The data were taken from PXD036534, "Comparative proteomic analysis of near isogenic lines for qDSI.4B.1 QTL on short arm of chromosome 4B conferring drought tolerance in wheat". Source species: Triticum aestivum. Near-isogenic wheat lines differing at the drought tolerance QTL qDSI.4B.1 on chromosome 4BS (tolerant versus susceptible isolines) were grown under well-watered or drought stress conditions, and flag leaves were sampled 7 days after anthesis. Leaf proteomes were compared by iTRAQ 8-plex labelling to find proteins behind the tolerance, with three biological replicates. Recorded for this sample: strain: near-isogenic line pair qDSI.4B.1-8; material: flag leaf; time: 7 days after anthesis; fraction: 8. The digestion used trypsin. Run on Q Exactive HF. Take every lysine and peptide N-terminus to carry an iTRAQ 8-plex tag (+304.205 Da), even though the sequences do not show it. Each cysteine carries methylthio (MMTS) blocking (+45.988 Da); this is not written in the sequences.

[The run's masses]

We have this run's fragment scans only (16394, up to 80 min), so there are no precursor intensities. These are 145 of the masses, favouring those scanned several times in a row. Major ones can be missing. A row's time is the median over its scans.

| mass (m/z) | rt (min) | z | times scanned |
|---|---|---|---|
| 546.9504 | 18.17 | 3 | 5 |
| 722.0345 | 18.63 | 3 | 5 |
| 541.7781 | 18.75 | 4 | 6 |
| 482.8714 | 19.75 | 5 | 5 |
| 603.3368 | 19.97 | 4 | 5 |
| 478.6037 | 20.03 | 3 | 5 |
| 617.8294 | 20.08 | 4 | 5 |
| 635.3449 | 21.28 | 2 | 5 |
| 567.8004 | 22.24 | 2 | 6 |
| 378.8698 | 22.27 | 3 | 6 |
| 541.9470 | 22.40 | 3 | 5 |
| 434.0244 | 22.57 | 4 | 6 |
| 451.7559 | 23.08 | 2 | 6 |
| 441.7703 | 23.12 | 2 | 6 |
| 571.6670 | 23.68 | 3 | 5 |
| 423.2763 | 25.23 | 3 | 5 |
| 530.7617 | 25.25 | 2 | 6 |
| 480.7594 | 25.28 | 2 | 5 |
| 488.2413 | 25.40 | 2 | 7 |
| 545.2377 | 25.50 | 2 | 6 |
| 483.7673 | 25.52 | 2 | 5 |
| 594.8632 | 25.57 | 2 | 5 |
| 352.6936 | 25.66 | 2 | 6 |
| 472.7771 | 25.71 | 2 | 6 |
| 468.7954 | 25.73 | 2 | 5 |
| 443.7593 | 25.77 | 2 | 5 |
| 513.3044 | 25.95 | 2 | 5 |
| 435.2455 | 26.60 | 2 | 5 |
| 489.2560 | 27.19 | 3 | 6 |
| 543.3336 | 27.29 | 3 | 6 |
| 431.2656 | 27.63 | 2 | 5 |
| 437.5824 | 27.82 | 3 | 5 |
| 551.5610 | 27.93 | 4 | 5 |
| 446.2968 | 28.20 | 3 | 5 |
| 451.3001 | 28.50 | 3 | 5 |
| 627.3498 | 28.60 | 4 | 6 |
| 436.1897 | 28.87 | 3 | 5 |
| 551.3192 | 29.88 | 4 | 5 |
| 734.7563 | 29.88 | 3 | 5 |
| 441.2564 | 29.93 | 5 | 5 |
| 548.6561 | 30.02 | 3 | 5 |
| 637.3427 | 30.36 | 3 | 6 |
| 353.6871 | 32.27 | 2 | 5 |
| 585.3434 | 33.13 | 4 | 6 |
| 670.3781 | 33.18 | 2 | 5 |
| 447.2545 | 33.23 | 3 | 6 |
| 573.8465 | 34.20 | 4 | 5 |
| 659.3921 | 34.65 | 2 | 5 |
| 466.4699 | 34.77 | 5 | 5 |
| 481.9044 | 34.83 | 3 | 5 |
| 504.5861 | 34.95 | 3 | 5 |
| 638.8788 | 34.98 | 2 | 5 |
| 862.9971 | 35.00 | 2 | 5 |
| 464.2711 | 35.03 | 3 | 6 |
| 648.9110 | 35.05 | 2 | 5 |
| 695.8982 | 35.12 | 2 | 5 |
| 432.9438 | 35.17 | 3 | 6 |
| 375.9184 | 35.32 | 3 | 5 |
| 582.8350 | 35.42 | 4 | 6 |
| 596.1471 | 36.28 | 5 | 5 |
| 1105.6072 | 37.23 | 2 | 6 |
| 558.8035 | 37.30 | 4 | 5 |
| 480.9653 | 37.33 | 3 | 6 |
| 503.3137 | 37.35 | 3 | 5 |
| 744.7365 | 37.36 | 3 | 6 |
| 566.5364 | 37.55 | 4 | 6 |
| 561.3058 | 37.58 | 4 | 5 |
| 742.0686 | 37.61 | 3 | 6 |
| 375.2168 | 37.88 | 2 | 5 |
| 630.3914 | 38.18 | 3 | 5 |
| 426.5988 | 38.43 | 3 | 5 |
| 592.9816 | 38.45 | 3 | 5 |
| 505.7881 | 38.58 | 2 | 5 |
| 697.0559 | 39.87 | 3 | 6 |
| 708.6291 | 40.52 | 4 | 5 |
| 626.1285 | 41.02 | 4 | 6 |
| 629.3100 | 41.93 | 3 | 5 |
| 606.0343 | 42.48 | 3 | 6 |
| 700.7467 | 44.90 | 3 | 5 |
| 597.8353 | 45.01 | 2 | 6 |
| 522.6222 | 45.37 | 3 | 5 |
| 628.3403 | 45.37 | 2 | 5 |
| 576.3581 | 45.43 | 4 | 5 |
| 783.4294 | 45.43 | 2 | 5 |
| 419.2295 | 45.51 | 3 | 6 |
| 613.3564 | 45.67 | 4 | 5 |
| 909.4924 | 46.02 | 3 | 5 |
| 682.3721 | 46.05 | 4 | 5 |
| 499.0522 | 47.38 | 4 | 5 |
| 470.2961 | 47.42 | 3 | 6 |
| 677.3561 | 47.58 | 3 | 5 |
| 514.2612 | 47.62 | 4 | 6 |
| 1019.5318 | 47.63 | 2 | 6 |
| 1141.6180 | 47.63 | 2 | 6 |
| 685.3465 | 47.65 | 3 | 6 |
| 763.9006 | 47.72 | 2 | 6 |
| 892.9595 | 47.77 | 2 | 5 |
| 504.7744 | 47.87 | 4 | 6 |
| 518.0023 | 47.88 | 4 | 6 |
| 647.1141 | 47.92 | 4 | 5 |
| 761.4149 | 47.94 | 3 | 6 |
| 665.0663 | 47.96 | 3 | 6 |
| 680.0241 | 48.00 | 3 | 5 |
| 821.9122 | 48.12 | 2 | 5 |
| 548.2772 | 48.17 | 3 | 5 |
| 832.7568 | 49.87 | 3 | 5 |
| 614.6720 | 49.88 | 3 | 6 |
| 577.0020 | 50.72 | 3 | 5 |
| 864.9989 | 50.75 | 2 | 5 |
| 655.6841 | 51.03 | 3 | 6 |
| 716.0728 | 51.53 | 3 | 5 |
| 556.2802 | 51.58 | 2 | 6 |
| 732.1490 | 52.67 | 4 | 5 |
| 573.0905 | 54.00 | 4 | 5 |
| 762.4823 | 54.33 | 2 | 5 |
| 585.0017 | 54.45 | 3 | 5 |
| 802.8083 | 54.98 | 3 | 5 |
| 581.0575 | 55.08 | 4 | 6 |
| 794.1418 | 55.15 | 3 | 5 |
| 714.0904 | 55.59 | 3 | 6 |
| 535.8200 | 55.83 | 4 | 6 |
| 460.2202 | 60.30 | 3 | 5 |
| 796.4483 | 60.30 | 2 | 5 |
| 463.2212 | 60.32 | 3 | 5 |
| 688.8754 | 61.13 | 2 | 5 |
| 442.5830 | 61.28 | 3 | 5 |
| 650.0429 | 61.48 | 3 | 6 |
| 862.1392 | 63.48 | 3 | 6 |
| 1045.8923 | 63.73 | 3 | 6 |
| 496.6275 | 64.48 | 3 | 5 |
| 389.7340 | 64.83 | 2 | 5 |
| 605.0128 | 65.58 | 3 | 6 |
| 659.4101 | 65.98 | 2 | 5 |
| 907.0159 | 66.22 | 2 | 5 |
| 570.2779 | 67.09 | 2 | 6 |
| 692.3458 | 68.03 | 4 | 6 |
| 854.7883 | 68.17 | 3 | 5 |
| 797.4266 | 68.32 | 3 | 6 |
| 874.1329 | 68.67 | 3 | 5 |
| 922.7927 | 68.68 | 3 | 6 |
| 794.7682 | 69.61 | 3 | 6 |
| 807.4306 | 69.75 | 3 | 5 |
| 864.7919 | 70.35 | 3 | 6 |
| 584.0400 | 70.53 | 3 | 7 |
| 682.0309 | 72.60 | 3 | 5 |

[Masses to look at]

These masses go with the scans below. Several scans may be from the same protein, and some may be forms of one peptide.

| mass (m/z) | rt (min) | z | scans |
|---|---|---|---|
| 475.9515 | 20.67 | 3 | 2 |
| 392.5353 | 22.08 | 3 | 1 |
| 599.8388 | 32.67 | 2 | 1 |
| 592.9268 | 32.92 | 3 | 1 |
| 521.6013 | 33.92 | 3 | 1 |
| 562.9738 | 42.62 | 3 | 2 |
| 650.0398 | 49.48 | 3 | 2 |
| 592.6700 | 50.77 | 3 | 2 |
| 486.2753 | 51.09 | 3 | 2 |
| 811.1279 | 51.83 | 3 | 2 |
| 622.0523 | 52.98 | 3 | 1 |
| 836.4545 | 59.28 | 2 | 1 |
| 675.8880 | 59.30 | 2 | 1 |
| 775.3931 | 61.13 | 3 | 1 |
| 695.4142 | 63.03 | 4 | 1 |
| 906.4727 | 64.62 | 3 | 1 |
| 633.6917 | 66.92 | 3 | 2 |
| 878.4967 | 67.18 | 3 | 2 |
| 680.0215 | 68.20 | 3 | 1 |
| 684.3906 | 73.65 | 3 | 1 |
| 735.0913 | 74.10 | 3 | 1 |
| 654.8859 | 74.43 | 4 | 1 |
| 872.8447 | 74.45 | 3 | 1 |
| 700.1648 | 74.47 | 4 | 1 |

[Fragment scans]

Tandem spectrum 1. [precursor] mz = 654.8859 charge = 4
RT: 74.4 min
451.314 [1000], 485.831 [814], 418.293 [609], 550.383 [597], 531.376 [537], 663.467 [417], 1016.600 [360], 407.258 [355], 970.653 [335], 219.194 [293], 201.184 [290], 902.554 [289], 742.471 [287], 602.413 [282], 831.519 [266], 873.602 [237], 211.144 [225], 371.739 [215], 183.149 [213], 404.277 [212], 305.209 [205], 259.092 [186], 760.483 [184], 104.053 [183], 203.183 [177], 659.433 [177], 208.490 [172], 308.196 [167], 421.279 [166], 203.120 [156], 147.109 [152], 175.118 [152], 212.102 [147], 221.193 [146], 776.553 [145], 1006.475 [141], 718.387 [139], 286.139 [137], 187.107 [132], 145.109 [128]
Ions assigned:
451.314	y1 +K
550.383	y2 +V
663.467	y3 +L
776.553	y4 +I
873.602	y5 +P
970.653	y6 +P
485.831	y6 2+
418.293	b1 +I
531.376	b2 +I
602.413	b3 +A
659.433	b4 +G
760.483	b5 +T
831.519	b6 +A
902.554	b7 +A
1016.600	b8 +N
742.471	b5-H2O
183.149	internal PI-CO
211.144	internal PI
286.139	internal GID
308.196	internal PPI
421.279	internal PPIL
104.053	immonium M
305.209	cleaved tag
Putative peptide: IIAGTAANMGIDVDPPILVK
ID confidence: 0.99

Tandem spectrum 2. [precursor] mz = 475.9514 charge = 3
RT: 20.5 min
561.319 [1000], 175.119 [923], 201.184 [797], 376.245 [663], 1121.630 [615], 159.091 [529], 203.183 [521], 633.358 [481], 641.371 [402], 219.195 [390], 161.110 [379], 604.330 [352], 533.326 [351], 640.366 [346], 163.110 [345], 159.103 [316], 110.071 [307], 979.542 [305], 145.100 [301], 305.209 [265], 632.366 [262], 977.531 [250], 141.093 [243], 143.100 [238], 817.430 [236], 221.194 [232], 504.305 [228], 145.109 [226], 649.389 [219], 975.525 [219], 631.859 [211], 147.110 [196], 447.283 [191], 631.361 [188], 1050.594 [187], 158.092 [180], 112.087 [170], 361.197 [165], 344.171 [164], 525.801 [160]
Ions assigned:
175.119	y1 +R
361.197	y2 +W
1050.594	y6
525.801	y6 2+
376.245	b1 +A
447.283	b2 +A
504.305	b3 +G
533.326	b5 2+ +EK
158.092	y1-NH3
344.171	y2-NH3
112.087	immonium R-NH3
159.091	immonium W
305.209	cleaved tag
Putative peptide: AAGEKWR
ID confidence: 0.99

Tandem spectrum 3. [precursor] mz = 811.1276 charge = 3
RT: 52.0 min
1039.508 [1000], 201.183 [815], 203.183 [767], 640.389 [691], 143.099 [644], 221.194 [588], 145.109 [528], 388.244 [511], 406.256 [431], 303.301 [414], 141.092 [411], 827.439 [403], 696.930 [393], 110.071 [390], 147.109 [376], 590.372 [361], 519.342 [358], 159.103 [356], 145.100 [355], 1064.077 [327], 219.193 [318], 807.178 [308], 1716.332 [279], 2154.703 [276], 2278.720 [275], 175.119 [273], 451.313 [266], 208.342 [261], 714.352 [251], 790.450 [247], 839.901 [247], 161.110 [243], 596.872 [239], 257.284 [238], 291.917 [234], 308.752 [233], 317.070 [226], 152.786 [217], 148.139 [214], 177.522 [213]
Ions assigned:
451.313	y1 +K
714.352	y3 +NC
827.439	y4 +L
1039.508	y6 +PD
406.256	b1 +T
519.342	b2 +I
590.372	b3 +A
640.389	b6 2+ +QEK
696.930	b7 2+ +L
Putative peptide: TIAQEKLPDLNCK
ID confidence: 0.99

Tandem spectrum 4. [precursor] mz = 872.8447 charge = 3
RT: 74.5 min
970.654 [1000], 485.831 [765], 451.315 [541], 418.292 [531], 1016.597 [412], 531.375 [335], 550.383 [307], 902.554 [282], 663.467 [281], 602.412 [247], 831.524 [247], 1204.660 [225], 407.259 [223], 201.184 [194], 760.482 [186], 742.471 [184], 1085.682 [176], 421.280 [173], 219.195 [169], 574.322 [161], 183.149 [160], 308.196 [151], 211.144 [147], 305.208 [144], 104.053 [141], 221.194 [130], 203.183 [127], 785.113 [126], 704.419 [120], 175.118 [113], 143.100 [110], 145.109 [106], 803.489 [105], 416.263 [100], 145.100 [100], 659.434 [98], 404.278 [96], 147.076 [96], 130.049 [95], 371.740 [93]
The same neutral mass as scan 1, in a different charge state and at about the same time. Recurring here: that scan's b6, b7, b8, y1, y2, y3, y6 and y6 2+.
Ions assigned:
451.315	y1 +K
550.383	y2 +V
663.467	y3 +L
970.654	y6 +PPI
485.831	y6 2+
1085.682	y7 +D
418.292	b1 +I
531.375	b2 +I
602.412	b3 +A
659.434	b4 +G
760.482	b5 +T
831.524	b6 +A
902.554	b7 +A
1016.597	b8 +N
1204.660	b10 +MG
742.471	b5-H2O
183.149	internal PI-CO
211.144	internal PI
308.196	internal PPI
421.280	internal PPIL
104.053	immonium M
Putative peptide: IIAGTAANMGIDVDPPILVK
ID confidence: 0.99

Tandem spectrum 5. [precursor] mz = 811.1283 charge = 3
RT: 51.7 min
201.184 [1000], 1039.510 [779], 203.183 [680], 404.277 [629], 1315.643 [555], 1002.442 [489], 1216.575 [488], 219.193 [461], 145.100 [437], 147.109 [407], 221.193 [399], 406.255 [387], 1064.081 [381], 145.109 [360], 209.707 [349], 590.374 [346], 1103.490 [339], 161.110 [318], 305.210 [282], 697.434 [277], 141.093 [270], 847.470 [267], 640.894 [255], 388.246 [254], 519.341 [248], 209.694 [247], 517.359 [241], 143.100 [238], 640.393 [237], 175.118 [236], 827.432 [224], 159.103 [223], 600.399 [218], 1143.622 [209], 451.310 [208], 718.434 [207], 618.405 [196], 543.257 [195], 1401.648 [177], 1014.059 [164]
Same precursor as scan 3 and at about the same time. Shared peaks include scan 3's b1, b2, b3, b6 2+, y1, y4 and y6.
Ions assigned:
451.310	y1 +K
827.432	y4 +LNC
1039.510	y6 +PD
406.255	b1 +T
519.341	b2 +I
590.374	b3 +A
718.434	b4 +Q
847.470	b5 +E
640.393	b6 2+ +K
305.210	cleaved tag
640.894	b6 2+ iso1
Putative peptide: TIAQEKLPDLNCK
ID confidence: 0.99

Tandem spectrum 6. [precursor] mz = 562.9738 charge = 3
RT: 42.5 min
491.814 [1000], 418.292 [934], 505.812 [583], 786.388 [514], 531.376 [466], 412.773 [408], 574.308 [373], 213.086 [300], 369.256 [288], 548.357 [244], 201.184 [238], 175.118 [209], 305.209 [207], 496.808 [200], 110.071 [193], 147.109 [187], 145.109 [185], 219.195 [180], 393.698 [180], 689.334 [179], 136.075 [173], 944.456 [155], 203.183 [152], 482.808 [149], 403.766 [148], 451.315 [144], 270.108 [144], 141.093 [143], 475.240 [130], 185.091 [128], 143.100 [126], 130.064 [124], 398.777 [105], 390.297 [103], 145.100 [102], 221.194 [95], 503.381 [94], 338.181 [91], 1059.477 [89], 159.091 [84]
Ions assigned:
175.118	y1 +R
338.181	y2 +Y
475.240	y3 +H
574.308	y4 +V
689.334	y5 +D
786.388	y6 +P
393.698	y6 2+
944.456	y8 +GT
1059.477	y9 +D
418.292	b1 +L
531.376	b2 +L
390.297	a1
503.381	a2
185.091	internal PD-CO
213.086	internal PD
270.108	internal PDG
110.071	immonium H
136.075	immonium Y
Putative peptide: LLPDGTPDVHYR
ID confidence: 0.99

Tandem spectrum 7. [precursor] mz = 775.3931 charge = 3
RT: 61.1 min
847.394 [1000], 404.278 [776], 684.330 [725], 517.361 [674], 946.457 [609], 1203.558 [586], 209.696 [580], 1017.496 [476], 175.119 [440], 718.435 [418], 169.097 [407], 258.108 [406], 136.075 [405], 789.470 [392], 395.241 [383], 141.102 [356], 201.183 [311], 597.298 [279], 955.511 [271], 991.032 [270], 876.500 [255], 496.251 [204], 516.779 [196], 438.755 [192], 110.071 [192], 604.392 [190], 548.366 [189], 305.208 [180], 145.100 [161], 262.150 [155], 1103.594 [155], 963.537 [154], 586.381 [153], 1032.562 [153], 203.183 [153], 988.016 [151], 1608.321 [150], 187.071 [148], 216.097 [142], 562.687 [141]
Ions assigned:
175.119	y1 +R
262.150	y2 +S
496.251	y4 +FS
597.298	y5 +T
684.330	y6 +S
847.394	y7 +Y
946.457	y8 +V
1017.496	y9 +A
1203.558	y11 +GE
404.278	b1 +V
517.361	b2 +I
604.392	b3 +S
718.435	b4 +N
789.470	b5 +A
876.500	b6 +S
963.537	b7 +S
586.381	b3-H2O
1032.562	b8-H2O
1103.594	b9-H2O
187.071	internal GE
216.097	internal SAG
258.108	internal AGE
136.075	immonium Y
Putative peptide: VISNASSSAGEAVYSTFSSR
ID confidence: 0.99

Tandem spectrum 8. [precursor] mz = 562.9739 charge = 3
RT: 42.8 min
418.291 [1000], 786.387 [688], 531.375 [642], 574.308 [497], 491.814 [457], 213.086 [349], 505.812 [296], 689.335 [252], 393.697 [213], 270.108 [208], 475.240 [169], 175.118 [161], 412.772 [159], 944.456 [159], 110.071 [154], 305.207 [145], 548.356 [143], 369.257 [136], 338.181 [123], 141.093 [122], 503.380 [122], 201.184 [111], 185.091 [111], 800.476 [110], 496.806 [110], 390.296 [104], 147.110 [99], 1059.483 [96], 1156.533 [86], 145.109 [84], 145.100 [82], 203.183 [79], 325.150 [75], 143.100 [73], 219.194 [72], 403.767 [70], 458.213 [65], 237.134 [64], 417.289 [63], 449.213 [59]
The same precursor as scan 6 and at about the same time. Recurring here: that scan's y2, y3, y4, y5, y6, y6 2+, y8 and y9.
Ions assigned:
175.118	y1 +R
338.181	y2 +Y
475.240	y3 +H
574.308	y4 +V
689.335	y5 +D
786.387	y6 +P
393.697	y6 2+
944.456	y8 +GT
1059.483	y9 +D
1156.533	y10 +P
418.291	b1 +L
531.375	b2 +L
800.476	b5 +PDG
458.213	y3-NH3
390.296	a1
503.380	a2
185.091	internal PD-CO
213.086	internal PD
237.134	internal VH
270.108	internal PDG
449.213	internal PDVH
110.071	immonium H
Putative peptide: LLPDGTPDVHYR
ID confidence: 0.99

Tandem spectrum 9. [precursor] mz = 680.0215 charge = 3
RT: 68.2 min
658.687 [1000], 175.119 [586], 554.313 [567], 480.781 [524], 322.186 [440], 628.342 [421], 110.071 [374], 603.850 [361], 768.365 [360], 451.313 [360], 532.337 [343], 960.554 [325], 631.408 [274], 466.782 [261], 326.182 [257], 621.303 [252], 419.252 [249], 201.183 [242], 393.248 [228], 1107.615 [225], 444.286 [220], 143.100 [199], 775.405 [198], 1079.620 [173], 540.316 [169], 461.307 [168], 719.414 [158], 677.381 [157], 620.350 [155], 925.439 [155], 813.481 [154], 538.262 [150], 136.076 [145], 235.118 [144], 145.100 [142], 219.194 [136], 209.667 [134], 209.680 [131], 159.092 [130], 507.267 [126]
Ions assigned:
175.119	y1 +R
322.186	y2 +F
538.262	y4 +SE
461.307	b1 +R
813.481	b5
960.554	b6 +F
480.781	b6 2+
1107.615	b7 +F
554.313	b7 2+
603.850	b8 2+ +V
677.381	b9 2+ +F
768.365	y6-CH4SO
1079.620	a7
658.687	precursor-CH4SO 3+
Putative peptide: RPPSAFFVFM(ox)SEFR
ID confidence: 0.60
Competing matches: RPPSAFFVFM(ox)DTFR (0.40)
The evidence is split between these peptides.

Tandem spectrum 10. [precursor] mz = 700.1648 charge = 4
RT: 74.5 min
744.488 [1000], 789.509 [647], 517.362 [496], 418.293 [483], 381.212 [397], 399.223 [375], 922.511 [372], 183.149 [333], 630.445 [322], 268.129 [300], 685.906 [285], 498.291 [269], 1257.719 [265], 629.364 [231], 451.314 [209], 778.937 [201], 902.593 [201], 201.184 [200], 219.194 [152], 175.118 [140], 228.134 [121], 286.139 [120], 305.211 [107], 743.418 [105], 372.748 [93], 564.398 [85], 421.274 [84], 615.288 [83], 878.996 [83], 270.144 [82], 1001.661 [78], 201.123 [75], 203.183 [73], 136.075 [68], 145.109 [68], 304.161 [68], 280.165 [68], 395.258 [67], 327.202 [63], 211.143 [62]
Ions assigned:
175.118	y1 +R
615.288	y4 +NYY
1257.719	y7 +PLK
629.364	y7 2+
685.906	y8 2+ +L
743.418	y9 2+ +D
778.937	y10 2+ +A
878.996	y12 2+ +SL
922.511	y13 2+ +S
418.293	b1 +I
517.362	b2 +V
630.445	b3 +L
744.488	b4 +N
183.149	internal PI-CO
201.123	internal IS
211.143	internal PI
228.134	internal LN
327.202	internal VLN
498.291	internal PISSL
136.075	immonium Y
305.211	cleaved tag
Putative peptide: IVLNPISSLADLPLKNYYR
ID confidence: 0.99

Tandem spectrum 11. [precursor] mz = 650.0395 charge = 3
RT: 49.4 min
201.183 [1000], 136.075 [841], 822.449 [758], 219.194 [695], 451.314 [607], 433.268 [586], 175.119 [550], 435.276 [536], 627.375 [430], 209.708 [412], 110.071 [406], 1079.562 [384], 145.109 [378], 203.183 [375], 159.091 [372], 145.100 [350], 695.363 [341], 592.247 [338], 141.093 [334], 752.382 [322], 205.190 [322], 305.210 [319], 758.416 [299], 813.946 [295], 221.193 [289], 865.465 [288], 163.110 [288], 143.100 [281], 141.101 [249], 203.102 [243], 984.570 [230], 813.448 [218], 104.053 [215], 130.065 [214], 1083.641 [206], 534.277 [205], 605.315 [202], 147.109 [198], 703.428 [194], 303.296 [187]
Ions assigned:
451.314	y1 +K
435.276	y4 2+ +VYR
984.570	y5 +D
1083.641	y6 +V
627.375	y8 2+ +GI
758.416	y10 2+ +FD
433.268	b1 +Q
695.363	b3 +FD
752.382	b4 +G
865.465	b5 +I
1079.562	b7 +VD
136.075	immonium Y
305.210	cleaved tag
Putative peptide: QFDGIVDVYRK
ID confidence: 0.99

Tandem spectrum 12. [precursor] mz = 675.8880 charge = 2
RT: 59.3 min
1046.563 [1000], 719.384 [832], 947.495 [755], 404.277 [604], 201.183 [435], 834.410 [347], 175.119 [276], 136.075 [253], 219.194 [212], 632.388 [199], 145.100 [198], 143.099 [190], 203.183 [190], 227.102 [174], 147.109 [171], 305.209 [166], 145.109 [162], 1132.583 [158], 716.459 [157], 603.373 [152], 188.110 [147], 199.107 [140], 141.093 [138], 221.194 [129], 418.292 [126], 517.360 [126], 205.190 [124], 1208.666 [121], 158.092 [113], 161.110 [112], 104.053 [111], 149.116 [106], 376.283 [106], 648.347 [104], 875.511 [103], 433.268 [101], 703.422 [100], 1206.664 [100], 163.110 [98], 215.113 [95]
Ions assigned:
175.119	y1 +R
648.347	y6
719.384	y7 +A
834.410	y8 +D
947.495	y9 +I
404.277	b1 +V
517.360	b2 +I
632.388	b3 +D
703.422	b4 +A
875.511	b6 +AT
158.092	y1-NH3
215.113	y2-NH3
376.283	a1
104.053	immonium M
305.209	cleaved tag
Putative peptide: VIDAATMLGR
ID confidence: 0.99

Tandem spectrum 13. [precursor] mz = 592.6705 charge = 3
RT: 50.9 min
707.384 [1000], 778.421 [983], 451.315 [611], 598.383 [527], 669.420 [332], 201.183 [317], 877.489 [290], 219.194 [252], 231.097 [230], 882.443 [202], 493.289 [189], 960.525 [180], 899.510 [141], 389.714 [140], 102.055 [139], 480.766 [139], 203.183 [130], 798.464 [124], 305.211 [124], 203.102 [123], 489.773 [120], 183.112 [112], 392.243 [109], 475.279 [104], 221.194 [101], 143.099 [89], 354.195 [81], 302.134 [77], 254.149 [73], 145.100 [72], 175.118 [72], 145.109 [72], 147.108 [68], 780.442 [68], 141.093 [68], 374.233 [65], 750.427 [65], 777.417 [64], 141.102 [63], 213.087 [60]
Ions assigned:
451.315	y1 +K
598.383	y2 +F
669.420	y3 +A
798.464	y4 +E
899.510	y5 +T
392.243	b1 +S
493.289	b2 +T
707.384	b4 +VD
778.421	b5 +A
877.489	b6 +V
475.279	b2-H2O
960.525	b7-H2O
750.427	a5
203.102	internal TE-CO
213.087	internal TE-H2O
231.097	internal TE
302.134	internal TEA
102.055	immonium E
305.211	cleaved tag
Putative peptide: STVDAVTEAFK
ID confidence: 0.99

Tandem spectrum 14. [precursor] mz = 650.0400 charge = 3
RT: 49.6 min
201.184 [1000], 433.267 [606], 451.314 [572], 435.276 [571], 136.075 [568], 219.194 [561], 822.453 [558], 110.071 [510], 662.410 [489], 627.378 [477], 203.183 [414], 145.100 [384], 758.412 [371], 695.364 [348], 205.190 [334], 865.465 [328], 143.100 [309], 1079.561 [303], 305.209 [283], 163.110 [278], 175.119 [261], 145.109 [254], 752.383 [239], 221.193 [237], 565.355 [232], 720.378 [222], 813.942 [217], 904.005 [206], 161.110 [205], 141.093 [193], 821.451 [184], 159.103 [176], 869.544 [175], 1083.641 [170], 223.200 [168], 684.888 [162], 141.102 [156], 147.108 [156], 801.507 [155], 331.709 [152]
The same precursor as scan 11 and at about the same time. Shared peaks include that scan's b3, b4, b5, b7, y1, y4 2+, y6 and y8 2+.
Ions assigned:
451.314	y1 +K
869.544	y4 +VYR
435.276	y4 2+
1083.641	y6 +VD
627.378	y8 2+ +GI
684.888	y9 2+ +D
433.267	b1 +Q
695.364	b3 +FD
752.383	b4 +G
865.465	b5 +I
1079.561	b7 +VD
136.075	immonium Y
305.209	cleaved tag
Putative peptide: QFDGIVDVYRK
ID confidence: 0.99

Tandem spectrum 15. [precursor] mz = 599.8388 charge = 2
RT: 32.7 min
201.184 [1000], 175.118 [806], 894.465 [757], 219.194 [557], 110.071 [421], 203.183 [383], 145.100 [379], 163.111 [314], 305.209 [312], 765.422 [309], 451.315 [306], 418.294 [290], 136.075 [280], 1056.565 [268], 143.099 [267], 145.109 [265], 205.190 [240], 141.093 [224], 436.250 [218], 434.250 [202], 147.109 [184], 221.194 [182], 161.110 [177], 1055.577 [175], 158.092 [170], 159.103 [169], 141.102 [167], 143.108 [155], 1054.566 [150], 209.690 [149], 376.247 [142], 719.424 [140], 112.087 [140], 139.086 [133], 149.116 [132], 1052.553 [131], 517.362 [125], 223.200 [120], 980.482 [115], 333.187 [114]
Ions assigned:
175.118	y1 +R
333.187	y3 +SA
765.422	y7
434.250	b1 +E
719.424	b4 +TLA
158.092	y1-NH3
112.087	immonium R-NH3
305.209	cleaved tag
Putative peptide: ETLAFSAR
ID confidence: 0.98

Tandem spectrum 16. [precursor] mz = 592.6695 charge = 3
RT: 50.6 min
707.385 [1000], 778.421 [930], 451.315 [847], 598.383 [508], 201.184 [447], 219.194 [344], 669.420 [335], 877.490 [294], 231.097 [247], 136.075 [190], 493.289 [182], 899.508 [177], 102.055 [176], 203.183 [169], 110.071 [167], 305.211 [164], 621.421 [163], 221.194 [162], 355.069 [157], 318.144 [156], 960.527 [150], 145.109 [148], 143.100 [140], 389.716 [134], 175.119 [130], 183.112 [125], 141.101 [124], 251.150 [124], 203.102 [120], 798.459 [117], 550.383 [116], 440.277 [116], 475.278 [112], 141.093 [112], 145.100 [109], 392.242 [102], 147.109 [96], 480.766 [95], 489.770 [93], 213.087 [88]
Same precursor as scan 13 and at about the same time. Shared peaks include that scan's b4, b5, b6, y1, y2, y3, y4 and y5.
Ions assigned:
451.315	y1 +K
598.383	y2 +F
669.420	y3 +A
798.459	y4 +E
899.508	y5 +T
392.242	b1 +S
493.289	b2 +T
707.385	b4 +VD
778.421	b5 +A
877.490	b6 +V
475.278	b2-H2O
960.527	b7-H2O
203.102	internal TE-CO
213.087	internal TE-H2O
231.097	internal TE
102.055	immonium E
305.211	cleaved tag
Putative peptide: STVDAVTEAFK
ID confidence: 0.99

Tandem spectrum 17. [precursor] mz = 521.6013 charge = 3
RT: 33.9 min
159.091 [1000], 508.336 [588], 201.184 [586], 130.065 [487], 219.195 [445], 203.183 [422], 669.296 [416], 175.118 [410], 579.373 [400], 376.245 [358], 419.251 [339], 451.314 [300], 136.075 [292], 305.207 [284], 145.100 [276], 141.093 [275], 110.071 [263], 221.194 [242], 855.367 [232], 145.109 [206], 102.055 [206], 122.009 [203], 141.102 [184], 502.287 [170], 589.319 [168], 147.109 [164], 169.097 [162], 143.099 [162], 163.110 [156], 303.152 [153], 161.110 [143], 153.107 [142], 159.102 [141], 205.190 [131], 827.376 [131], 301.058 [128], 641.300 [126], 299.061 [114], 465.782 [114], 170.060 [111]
Ions assigned:
451.314	y1 +K
508.336	y2 +G
579.373	y3 +A
419.251	b1 +N
669.296	b3 +TC
855.367	b4 +W
502.287	b2-H2O
641.300	a3
827.376	a4
102.055	immonium E
159.091	immonium W
Putative peptide: NTCWEAGK
ID confidence: 0.99

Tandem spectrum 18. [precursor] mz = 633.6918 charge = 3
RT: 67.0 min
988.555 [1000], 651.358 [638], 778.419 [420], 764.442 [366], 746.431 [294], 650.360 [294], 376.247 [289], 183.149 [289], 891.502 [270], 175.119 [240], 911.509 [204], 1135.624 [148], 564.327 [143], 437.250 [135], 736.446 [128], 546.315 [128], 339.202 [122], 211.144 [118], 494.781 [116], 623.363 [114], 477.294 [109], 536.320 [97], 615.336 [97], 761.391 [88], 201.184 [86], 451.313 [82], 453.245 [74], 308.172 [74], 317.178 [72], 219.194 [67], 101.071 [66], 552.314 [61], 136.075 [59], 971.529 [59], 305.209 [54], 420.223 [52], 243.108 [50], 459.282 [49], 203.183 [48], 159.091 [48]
Ions assigned:
175.119	y1 +R
437.250	y3 +YV
536.320	y4 +V
650.360	y5 +N
778.419	y6 +Q
891.502	y7 +L
988.555	y8 +P
494.781	y8 2+
1135.624	y9 +F
376.247	b1 +A
477.294	b2 +T
564.327	b3 +S
651.358	b4 +S
764.442	b5 +I
911.509	b6 +F
420.223	y3-NH3
761.391	y6-NH3
971.529	y8-NH3
459.282	b2-H2O
546.315	b3-H2O
746.431	b5-H2O
623.363	a4
736.446	a5
183.149	internal PL-CO
211.144	internal PL
243.108	internal QN
339.202	internal PLQ
453.245	internal PLQN
552.314	internal PLQNV
101.071	immonium Q
136.075	immonium Y
305.209	cleaved tag
Putative peptide: ATSSIFPLQNVYVR
ID confidence: 0.99

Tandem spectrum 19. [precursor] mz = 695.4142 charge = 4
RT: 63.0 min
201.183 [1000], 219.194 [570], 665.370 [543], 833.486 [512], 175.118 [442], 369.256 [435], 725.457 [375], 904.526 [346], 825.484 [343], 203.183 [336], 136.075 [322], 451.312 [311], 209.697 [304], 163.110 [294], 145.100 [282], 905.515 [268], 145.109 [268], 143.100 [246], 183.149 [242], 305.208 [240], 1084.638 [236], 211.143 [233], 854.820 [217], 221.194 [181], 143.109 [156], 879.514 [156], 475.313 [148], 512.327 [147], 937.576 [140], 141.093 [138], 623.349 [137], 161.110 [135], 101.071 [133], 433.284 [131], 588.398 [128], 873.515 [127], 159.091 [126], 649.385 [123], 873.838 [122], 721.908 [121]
Ions assigned:
175.118	y1 +R
623.349	y5
833.486	y7 +PL
904.526	y8 +A
725.457	y10 2+ +IK
369.256	b1 2+ +K
433.284	b2 2+ +Q
665.370	b5 2+ +WYD
721.908	b6 2+ +I
649.385	b8 3+ +KA
101.071	immonium Q
136.075	immonium Y
159.091	immonium W
305.208	cleaved tag
Putative peptide: KQWYDIKAPLLFTSR
ID confidence: 0.99

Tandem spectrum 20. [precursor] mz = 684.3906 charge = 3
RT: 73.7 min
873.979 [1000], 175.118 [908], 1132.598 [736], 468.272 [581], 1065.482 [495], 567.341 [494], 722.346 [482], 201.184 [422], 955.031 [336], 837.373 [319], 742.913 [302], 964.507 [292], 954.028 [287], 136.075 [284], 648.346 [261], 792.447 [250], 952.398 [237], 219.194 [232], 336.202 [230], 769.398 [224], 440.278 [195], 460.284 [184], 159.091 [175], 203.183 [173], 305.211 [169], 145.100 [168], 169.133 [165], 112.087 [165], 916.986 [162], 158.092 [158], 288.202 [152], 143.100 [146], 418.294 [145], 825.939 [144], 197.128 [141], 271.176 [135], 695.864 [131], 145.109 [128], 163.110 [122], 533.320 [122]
Ions assigned:
175.118	y1 +R
288.202	y2 +L
964.507	y8
1132.598	y10 +PA
742.913	y13 2+ +PVR
792.447	y14 2+ +V
468.272	b1 +Y
567.341	b2 +V
460.284	b5 2+ +PVR
695.864	b10 2+
769.398	b11 2+ +F
825.939	b12 2+ +I
158.092	y1-NH3
271.176	y2-NH3
440.278	a1
169.133	internal VP-CO
197.128	internal VP
112.087	immonium R-NH3
136.075	immonium Y
305.211	cleaved tag
Putative peptide: YVPVRPAPCGFILLR
ID confidence: 0.99
Likely interfering peptide: LDDWVLCR, 2+, precursor 685.35. Ions: b2 533.320, b3 648.346, y5 722.346, y6 837.373, y7 952.398

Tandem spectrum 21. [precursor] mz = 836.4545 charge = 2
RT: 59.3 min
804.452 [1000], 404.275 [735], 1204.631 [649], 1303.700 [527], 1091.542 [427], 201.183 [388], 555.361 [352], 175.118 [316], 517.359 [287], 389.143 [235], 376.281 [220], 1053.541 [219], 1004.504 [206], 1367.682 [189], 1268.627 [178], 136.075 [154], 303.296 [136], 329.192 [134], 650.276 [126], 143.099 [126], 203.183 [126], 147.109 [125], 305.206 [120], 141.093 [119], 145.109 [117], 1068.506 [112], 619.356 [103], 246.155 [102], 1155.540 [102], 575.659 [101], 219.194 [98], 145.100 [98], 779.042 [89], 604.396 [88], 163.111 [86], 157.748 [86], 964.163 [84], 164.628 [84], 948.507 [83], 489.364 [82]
Ions assigned:
175.118	y1 +R
246.155	y2 +A
619.356	y5 +IIM(ox)
1068.506	y9
1155.540	y10 +S
1268.627	y11 +L
404.275	b1 +V
517.359	b2 +L
604.396	b3 +S
1053.541	b7
329.192	y3-CH4SO
555.361	y5-CH4SO
1091.542	y10-CH4SO
1204.631	y11-CH4SO
376.281	a1
489.364	a2
804.452	precursor-CH4SO 2+
136.075	immonium Y
Putative peptide: VLSGYNDIIM(ox)AR
ID confidence: 0.99

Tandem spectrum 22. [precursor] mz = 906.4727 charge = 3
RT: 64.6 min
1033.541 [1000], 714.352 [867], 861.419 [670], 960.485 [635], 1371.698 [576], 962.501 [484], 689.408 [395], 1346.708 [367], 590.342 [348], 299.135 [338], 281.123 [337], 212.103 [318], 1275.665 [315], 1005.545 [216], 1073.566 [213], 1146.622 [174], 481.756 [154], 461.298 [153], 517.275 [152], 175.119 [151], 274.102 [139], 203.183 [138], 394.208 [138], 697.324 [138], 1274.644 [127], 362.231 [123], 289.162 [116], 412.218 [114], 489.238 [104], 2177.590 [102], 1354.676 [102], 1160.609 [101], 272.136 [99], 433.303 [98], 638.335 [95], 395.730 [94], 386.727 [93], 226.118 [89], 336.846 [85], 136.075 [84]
Ions assigned:
175.119	y1 +R
289.162	y2 +N
489.238	y4 +AE
714.352	y6 +PQ
861.419	y7 +F
960.485	y8 +V
1073.566	y9 +I
1160.609	y10 +S
1274.644	y11 +N
1371.698	y12 +P
362.231	b1 +G
461.298	b2 +V
590.342	b3 +E
689.408	b4 +V
962.501	b7 +TDG
1033.541	b8 +A
1146.622	b9 +I
1275.665	b10 +E
1346.708	b11 +A
272.136	y2-NH3
697.324	y6-NH3
1354.676	y12-NH3
433.303	a2
1005.545	a8
212.103	internal PN
226.118	internal PQ
274.102	internal TDG
281.123	internal PNS-H2O
299.135	internal PNS
412.218	internal PNSI
Putative peptide: GVEVTDGAIEAPNSIVFPQAENR
ID confidence: 0.99

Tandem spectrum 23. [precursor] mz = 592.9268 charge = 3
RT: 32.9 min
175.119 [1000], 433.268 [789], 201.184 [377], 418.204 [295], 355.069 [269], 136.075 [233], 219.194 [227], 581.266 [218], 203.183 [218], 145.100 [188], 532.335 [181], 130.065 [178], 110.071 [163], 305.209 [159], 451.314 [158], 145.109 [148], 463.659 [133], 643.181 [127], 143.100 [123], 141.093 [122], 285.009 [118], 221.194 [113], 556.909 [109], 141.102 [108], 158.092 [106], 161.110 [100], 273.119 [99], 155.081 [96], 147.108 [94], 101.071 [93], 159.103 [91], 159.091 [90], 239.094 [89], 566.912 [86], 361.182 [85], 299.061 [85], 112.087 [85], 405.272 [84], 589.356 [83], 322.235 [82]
Ions assigned: none
Putative peptide: not identified

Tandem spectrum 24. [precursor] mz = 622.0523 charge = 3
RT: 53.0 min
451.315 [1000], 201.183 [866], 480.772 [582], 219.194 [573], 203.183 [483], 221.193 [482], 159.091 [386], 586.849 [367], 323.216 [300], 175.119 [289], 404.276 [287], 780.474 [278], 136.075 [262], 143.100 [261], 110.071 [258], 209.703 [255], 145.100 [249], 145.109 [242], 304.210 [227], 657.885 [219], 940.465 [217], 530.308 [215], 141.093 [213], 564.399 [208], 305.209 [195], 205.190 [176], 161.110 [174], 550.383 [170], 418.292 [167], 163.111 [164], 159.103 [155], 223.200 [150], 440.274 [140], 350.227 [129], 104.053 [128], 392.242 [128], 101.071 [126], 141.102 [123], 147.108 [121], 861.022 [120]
Ions assigned:
451.315	y1 +K
550.383	y2 +V
404.276	b1 +V
480.772	b6 2+
530.308	b7 2+ +V
586.849	b8 2+ +L
657.885	b10 2+ +AA
305.209	cleaved tag
Putative peptide: VGLRDDVLAAVK
ID confidence: 0.99

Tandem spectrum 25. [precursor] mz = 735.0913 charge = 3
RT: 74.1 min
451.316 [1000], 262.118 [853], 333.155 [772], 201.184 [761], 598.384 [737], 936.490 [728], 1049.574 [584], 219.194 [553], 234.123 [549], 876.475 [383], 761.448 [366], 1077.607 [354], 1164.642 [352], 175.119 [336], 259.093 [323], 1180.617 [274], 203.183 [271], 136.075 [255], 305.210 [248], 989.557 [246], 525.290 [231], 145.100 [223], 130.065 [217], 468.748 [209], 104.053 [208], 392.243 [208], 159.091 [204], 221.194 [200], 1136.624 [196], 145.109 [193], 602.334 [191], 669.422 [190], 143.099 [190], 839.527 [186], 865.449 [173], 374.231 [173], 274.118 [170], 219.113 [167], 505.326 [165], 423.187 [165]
Ions assigned:
451.316	y1 +K
598.384	y2 +F
669.422	y3 +A
839.527	y5 +GL
505.326	b2 +TV
865.449	b6
936.490	b7 +A
1049.574	b8 +I
1180.617	b9 +M
104.053	immonium M
305.210	cleaved tag
Putative peptide: TVGSSEAIMLAGLAFK
ID confidence: 0.99

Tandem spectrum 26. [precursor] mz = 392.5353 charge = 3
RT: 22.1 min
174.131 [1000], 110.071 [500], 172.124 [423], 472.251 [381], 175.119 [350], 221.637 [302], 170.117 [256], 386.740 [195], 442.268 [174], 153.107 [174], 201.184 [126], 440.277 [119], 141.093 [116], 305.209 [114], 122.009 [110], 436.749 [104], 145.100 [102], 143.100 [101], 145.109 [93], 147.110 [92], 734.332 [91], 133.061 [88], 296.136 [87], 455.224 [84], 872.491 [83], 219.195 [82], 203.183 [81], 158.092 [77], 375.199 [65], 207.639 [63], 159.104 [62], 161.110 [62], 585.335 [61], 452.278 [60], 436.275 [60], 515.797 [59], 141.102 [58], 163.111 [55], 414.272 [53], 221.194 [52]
Ions assigned:
175.119	y1 +R
375.199	y3 +AE
472.251	y4 +P
585.335	y5 +L
734.332	y6 +C
442.268	b1 +H
221.637	b1 2+
296.136	b2 2+ +C
158.092	y1-NH3
455.224	y4-NH3
414.272	a1
110.071	immonium H
Putative peptide: HCLPAER
ID confidence: 0.99

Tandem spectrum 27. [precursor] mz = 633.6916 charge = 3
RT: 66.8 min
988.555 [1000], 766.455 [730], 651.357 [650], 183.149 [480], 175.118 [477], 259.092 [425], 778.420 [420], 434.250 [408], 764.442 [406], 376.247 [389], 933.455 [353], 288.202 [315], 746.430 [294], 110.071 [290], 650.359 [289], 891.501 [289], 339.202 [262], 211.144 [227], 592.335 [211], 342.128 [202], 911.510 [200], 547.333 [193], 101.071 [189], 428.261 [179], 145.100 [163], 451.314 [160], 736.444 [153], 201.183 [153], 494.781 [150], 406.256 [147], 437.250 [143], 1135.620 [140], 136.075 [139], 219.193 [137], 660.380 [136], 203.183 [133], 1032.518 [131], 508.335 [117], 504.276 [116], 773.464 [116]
The same precursor as scan 18 and at about the same time. The peaks in common include that scan's y1, y3, y5, y6, y7, y8, y8 2+ and y9.
Ions assigned:
175.118	y1 +R
437.250	y3 +YV
650.359	y5 +NV
778.420	y6 +Q
891.501	y7 +L
988.555	y8 +P
494.781	y8 2+
1135.620	y9 +F
376.247	b1 +A
651.357	b4 +TSS
764.442	b5 +I
911.510	b6 +F
746.430	b5-H2O
736.444	a5
183.149	internal PL-CO
211.144	internal PL
339.202	internal PLQ
101.071	immonium Q
136.075	immonium Y
Putative peptide: ATSSIFPLQNVYVR
ID confidence: 0.99

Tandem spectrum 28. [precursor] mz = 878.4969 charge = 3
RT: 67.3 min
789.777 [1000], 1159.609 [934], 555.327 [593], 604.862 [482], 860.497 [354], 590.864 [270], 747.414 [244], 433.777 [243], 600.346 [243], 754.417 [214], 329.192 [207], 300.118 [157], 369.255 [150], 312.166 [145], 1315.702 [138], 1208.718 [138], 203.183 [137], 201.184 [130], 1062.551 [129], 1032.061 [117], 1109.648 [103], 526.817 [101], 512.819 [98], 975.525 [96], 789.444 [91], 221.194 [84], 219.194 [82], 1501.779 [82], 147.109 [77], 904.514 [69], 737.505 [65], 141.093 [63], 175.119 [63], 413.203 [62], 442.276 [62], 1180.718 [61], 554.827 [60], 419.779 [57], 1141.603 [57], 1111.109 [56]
Ions assigned: none
Putative peptide: not identified

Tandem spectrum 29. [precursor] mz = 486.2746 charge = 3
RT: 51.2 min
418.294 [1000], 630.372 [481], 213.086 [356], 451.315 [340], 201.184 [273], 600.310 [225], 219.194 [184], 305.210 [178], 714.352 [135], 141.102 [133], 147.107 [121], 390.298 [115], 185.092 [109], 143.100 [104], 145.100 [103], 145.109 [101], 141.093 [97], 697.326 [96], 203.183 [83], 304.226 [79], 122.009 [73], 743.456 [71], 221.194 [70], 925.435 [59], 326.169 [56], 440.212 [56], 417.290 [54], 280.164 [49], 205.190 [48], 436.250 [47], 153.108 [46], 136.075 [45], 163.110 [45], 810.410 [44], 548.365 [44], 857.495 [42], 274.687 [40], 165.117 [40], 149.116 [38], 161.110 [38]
Ions assigned:
451.315	y1 +K
600.310	y2 +C
714.352	y3 +N
418.294	b1 +L
630.372	b3 +PD
743.456	b4 +L
857.495	b5 +N
697.326	y3-NH3
810.410	y4-NH3
925.435	y5-NH3
390.298	a1
185.092	internal PD-CO
213.086	internal PD
326.169	internal PDL
440.212	internal PDLN
305.210	cleaved tag
Putative peptide: LPDLNCK
ID confidence: 0.99

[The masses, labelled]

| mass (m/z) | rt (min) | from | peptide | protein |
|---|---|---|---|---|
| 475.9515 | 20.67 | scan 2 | AAGEKWR | HMG box domain-containing protein (A0A9R1IJ92) |
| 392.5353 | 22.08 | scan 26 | HCLPAER | ornithine carbamoyltransferase (A0A3B6NR27) |
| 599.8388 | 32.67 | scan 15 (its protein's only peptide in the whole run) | ETLAFSAR | ABC transporter domain-containing protein (A0A9R1JUU6) (rests on one peptide) |
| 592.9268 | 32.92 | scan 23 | unknown | - |
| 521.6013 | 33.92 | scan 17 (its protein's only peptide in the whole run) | NTCWEAGK | Glucosidase 2 subunit beta (A0A9R1JTQ8) (rests on one peptide) |
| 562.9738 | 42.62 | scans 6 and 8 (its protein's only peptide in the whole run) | LLPDGTPDVHYR | 2Fe-2S ferredoxin-type domain-containing protein (A0A9R1N3I4) (rests on one peptide) |
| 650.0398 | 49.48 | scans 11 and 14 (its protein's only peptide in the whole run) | QFDGIVDVYRK | ADP/ATP translocase (A0A3B6TP97) (rests on one peptide) |
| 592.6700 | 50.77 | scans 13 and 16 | STVDAVTEAFK | gad1 |
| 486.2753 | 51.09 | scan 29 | LPDLNCK | Large ribosomal subunit protein uL11c (A0A3B6KU60) |
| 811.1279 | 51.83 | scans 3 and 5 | TIAQEKLPDLNCK | Large ribosomal subunit protein uL11c (A0A3B6KU60) |
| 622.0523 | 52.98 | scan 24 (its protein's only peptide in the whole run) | VGLRDDVLAAVK | 26S proteasome regulatory subunit RPN7 (A0A9R1EV27) (rests on one peptide) |
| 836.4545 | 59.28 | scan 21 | VLSGYNDIIM(ox)AR | ornithine carbamoyltransferase (A0A3B6NR27) |
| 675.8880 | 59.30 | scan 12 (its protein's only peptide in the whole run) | VIDAATMLGR | Homoserine dehydrogenase (A0A9R1HVL1) (rests on one peptide) |
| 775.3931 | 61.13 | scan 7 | VISNASSSAGEAVYSTFSSR | gad1 |
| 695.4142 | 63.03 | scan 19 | KQWYDIKAPLLFTSR | Small ribosomal subunit protein eS1 (A0A9R1GPJ3) |
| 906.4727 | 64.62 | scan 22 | GVEVTDGAIEAPNSIVFPQAENR | ornithine carbamoyltransferase (A0A3B6NR27) |
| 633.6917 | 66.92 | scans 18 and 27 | ATSSIFPLQNVYVR | Small ribosomal subunit protein eS1 (A0A9R1GPJ3) |
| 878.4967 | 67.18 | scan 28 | unknown | - |
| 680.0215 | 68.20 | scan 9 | RPPSAFFVFM(ox)SEFR (uncertain) | HMG box domain-containing protein (A0A9R1IJ92), if the peptide is right |
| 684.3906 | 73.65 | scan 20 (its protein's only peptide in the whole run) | YVPVRPAPCGFILLR | 26S proteasome non-ATPase regulatory subunit 1 homolog (A0A7H4LM40) (rests on one peptide) |
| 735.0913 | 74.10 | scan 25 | TVGSSEAIMLAGLAFK | gad1 |
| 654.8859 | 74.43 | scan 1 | IIAGTAANMGIDVDPPILVK | Large ribosomal subunit protein uL11c (A0A3B6KU60) |
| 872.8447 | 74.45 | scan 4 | IIAGTAANMGIDVDPPILVK | Large ribosomal subunit protein uL11c (A0A3B6KU60) |
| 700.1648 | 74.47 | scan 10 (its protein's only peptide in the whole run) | IVLNPISSLADLPLKNYYR | UDP-glucose:glycoprotein glucosyltransferase (A0A3B5ZS25) (rests on one peptide) |

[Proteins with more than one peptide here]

- Scans 1, 3, 4, 5 and 29: 3 peptides of Large ribosomal subunit protein uL11c (LOC123105946, A0A3B6KU60). These scans cover residues 166-178 and 186-205 of its 211 residues.
- Scans 7, 13, 16 and 25: 3 peptides of Glutamate decarboxylase (gad1, A0A9R1FTJ9). These scans cover residues 2-21, 123-138 and 466-476 of its 487 residues.
- Scans 18, 19 and 27: 2 peptides of Small ribosomal subunit protein eS1 (CFC21_058573, A0A9R1GPJ3). These scans cover residues 27-41 and 200-213 of its 263 residues.
- Scans 21, 22 and 26: 3 peptides of ornithine carbamoyltransferase (LOC123128123, A0A3B6NR27). These scans cover residues 160-171 and 328-357 of its 371 residues.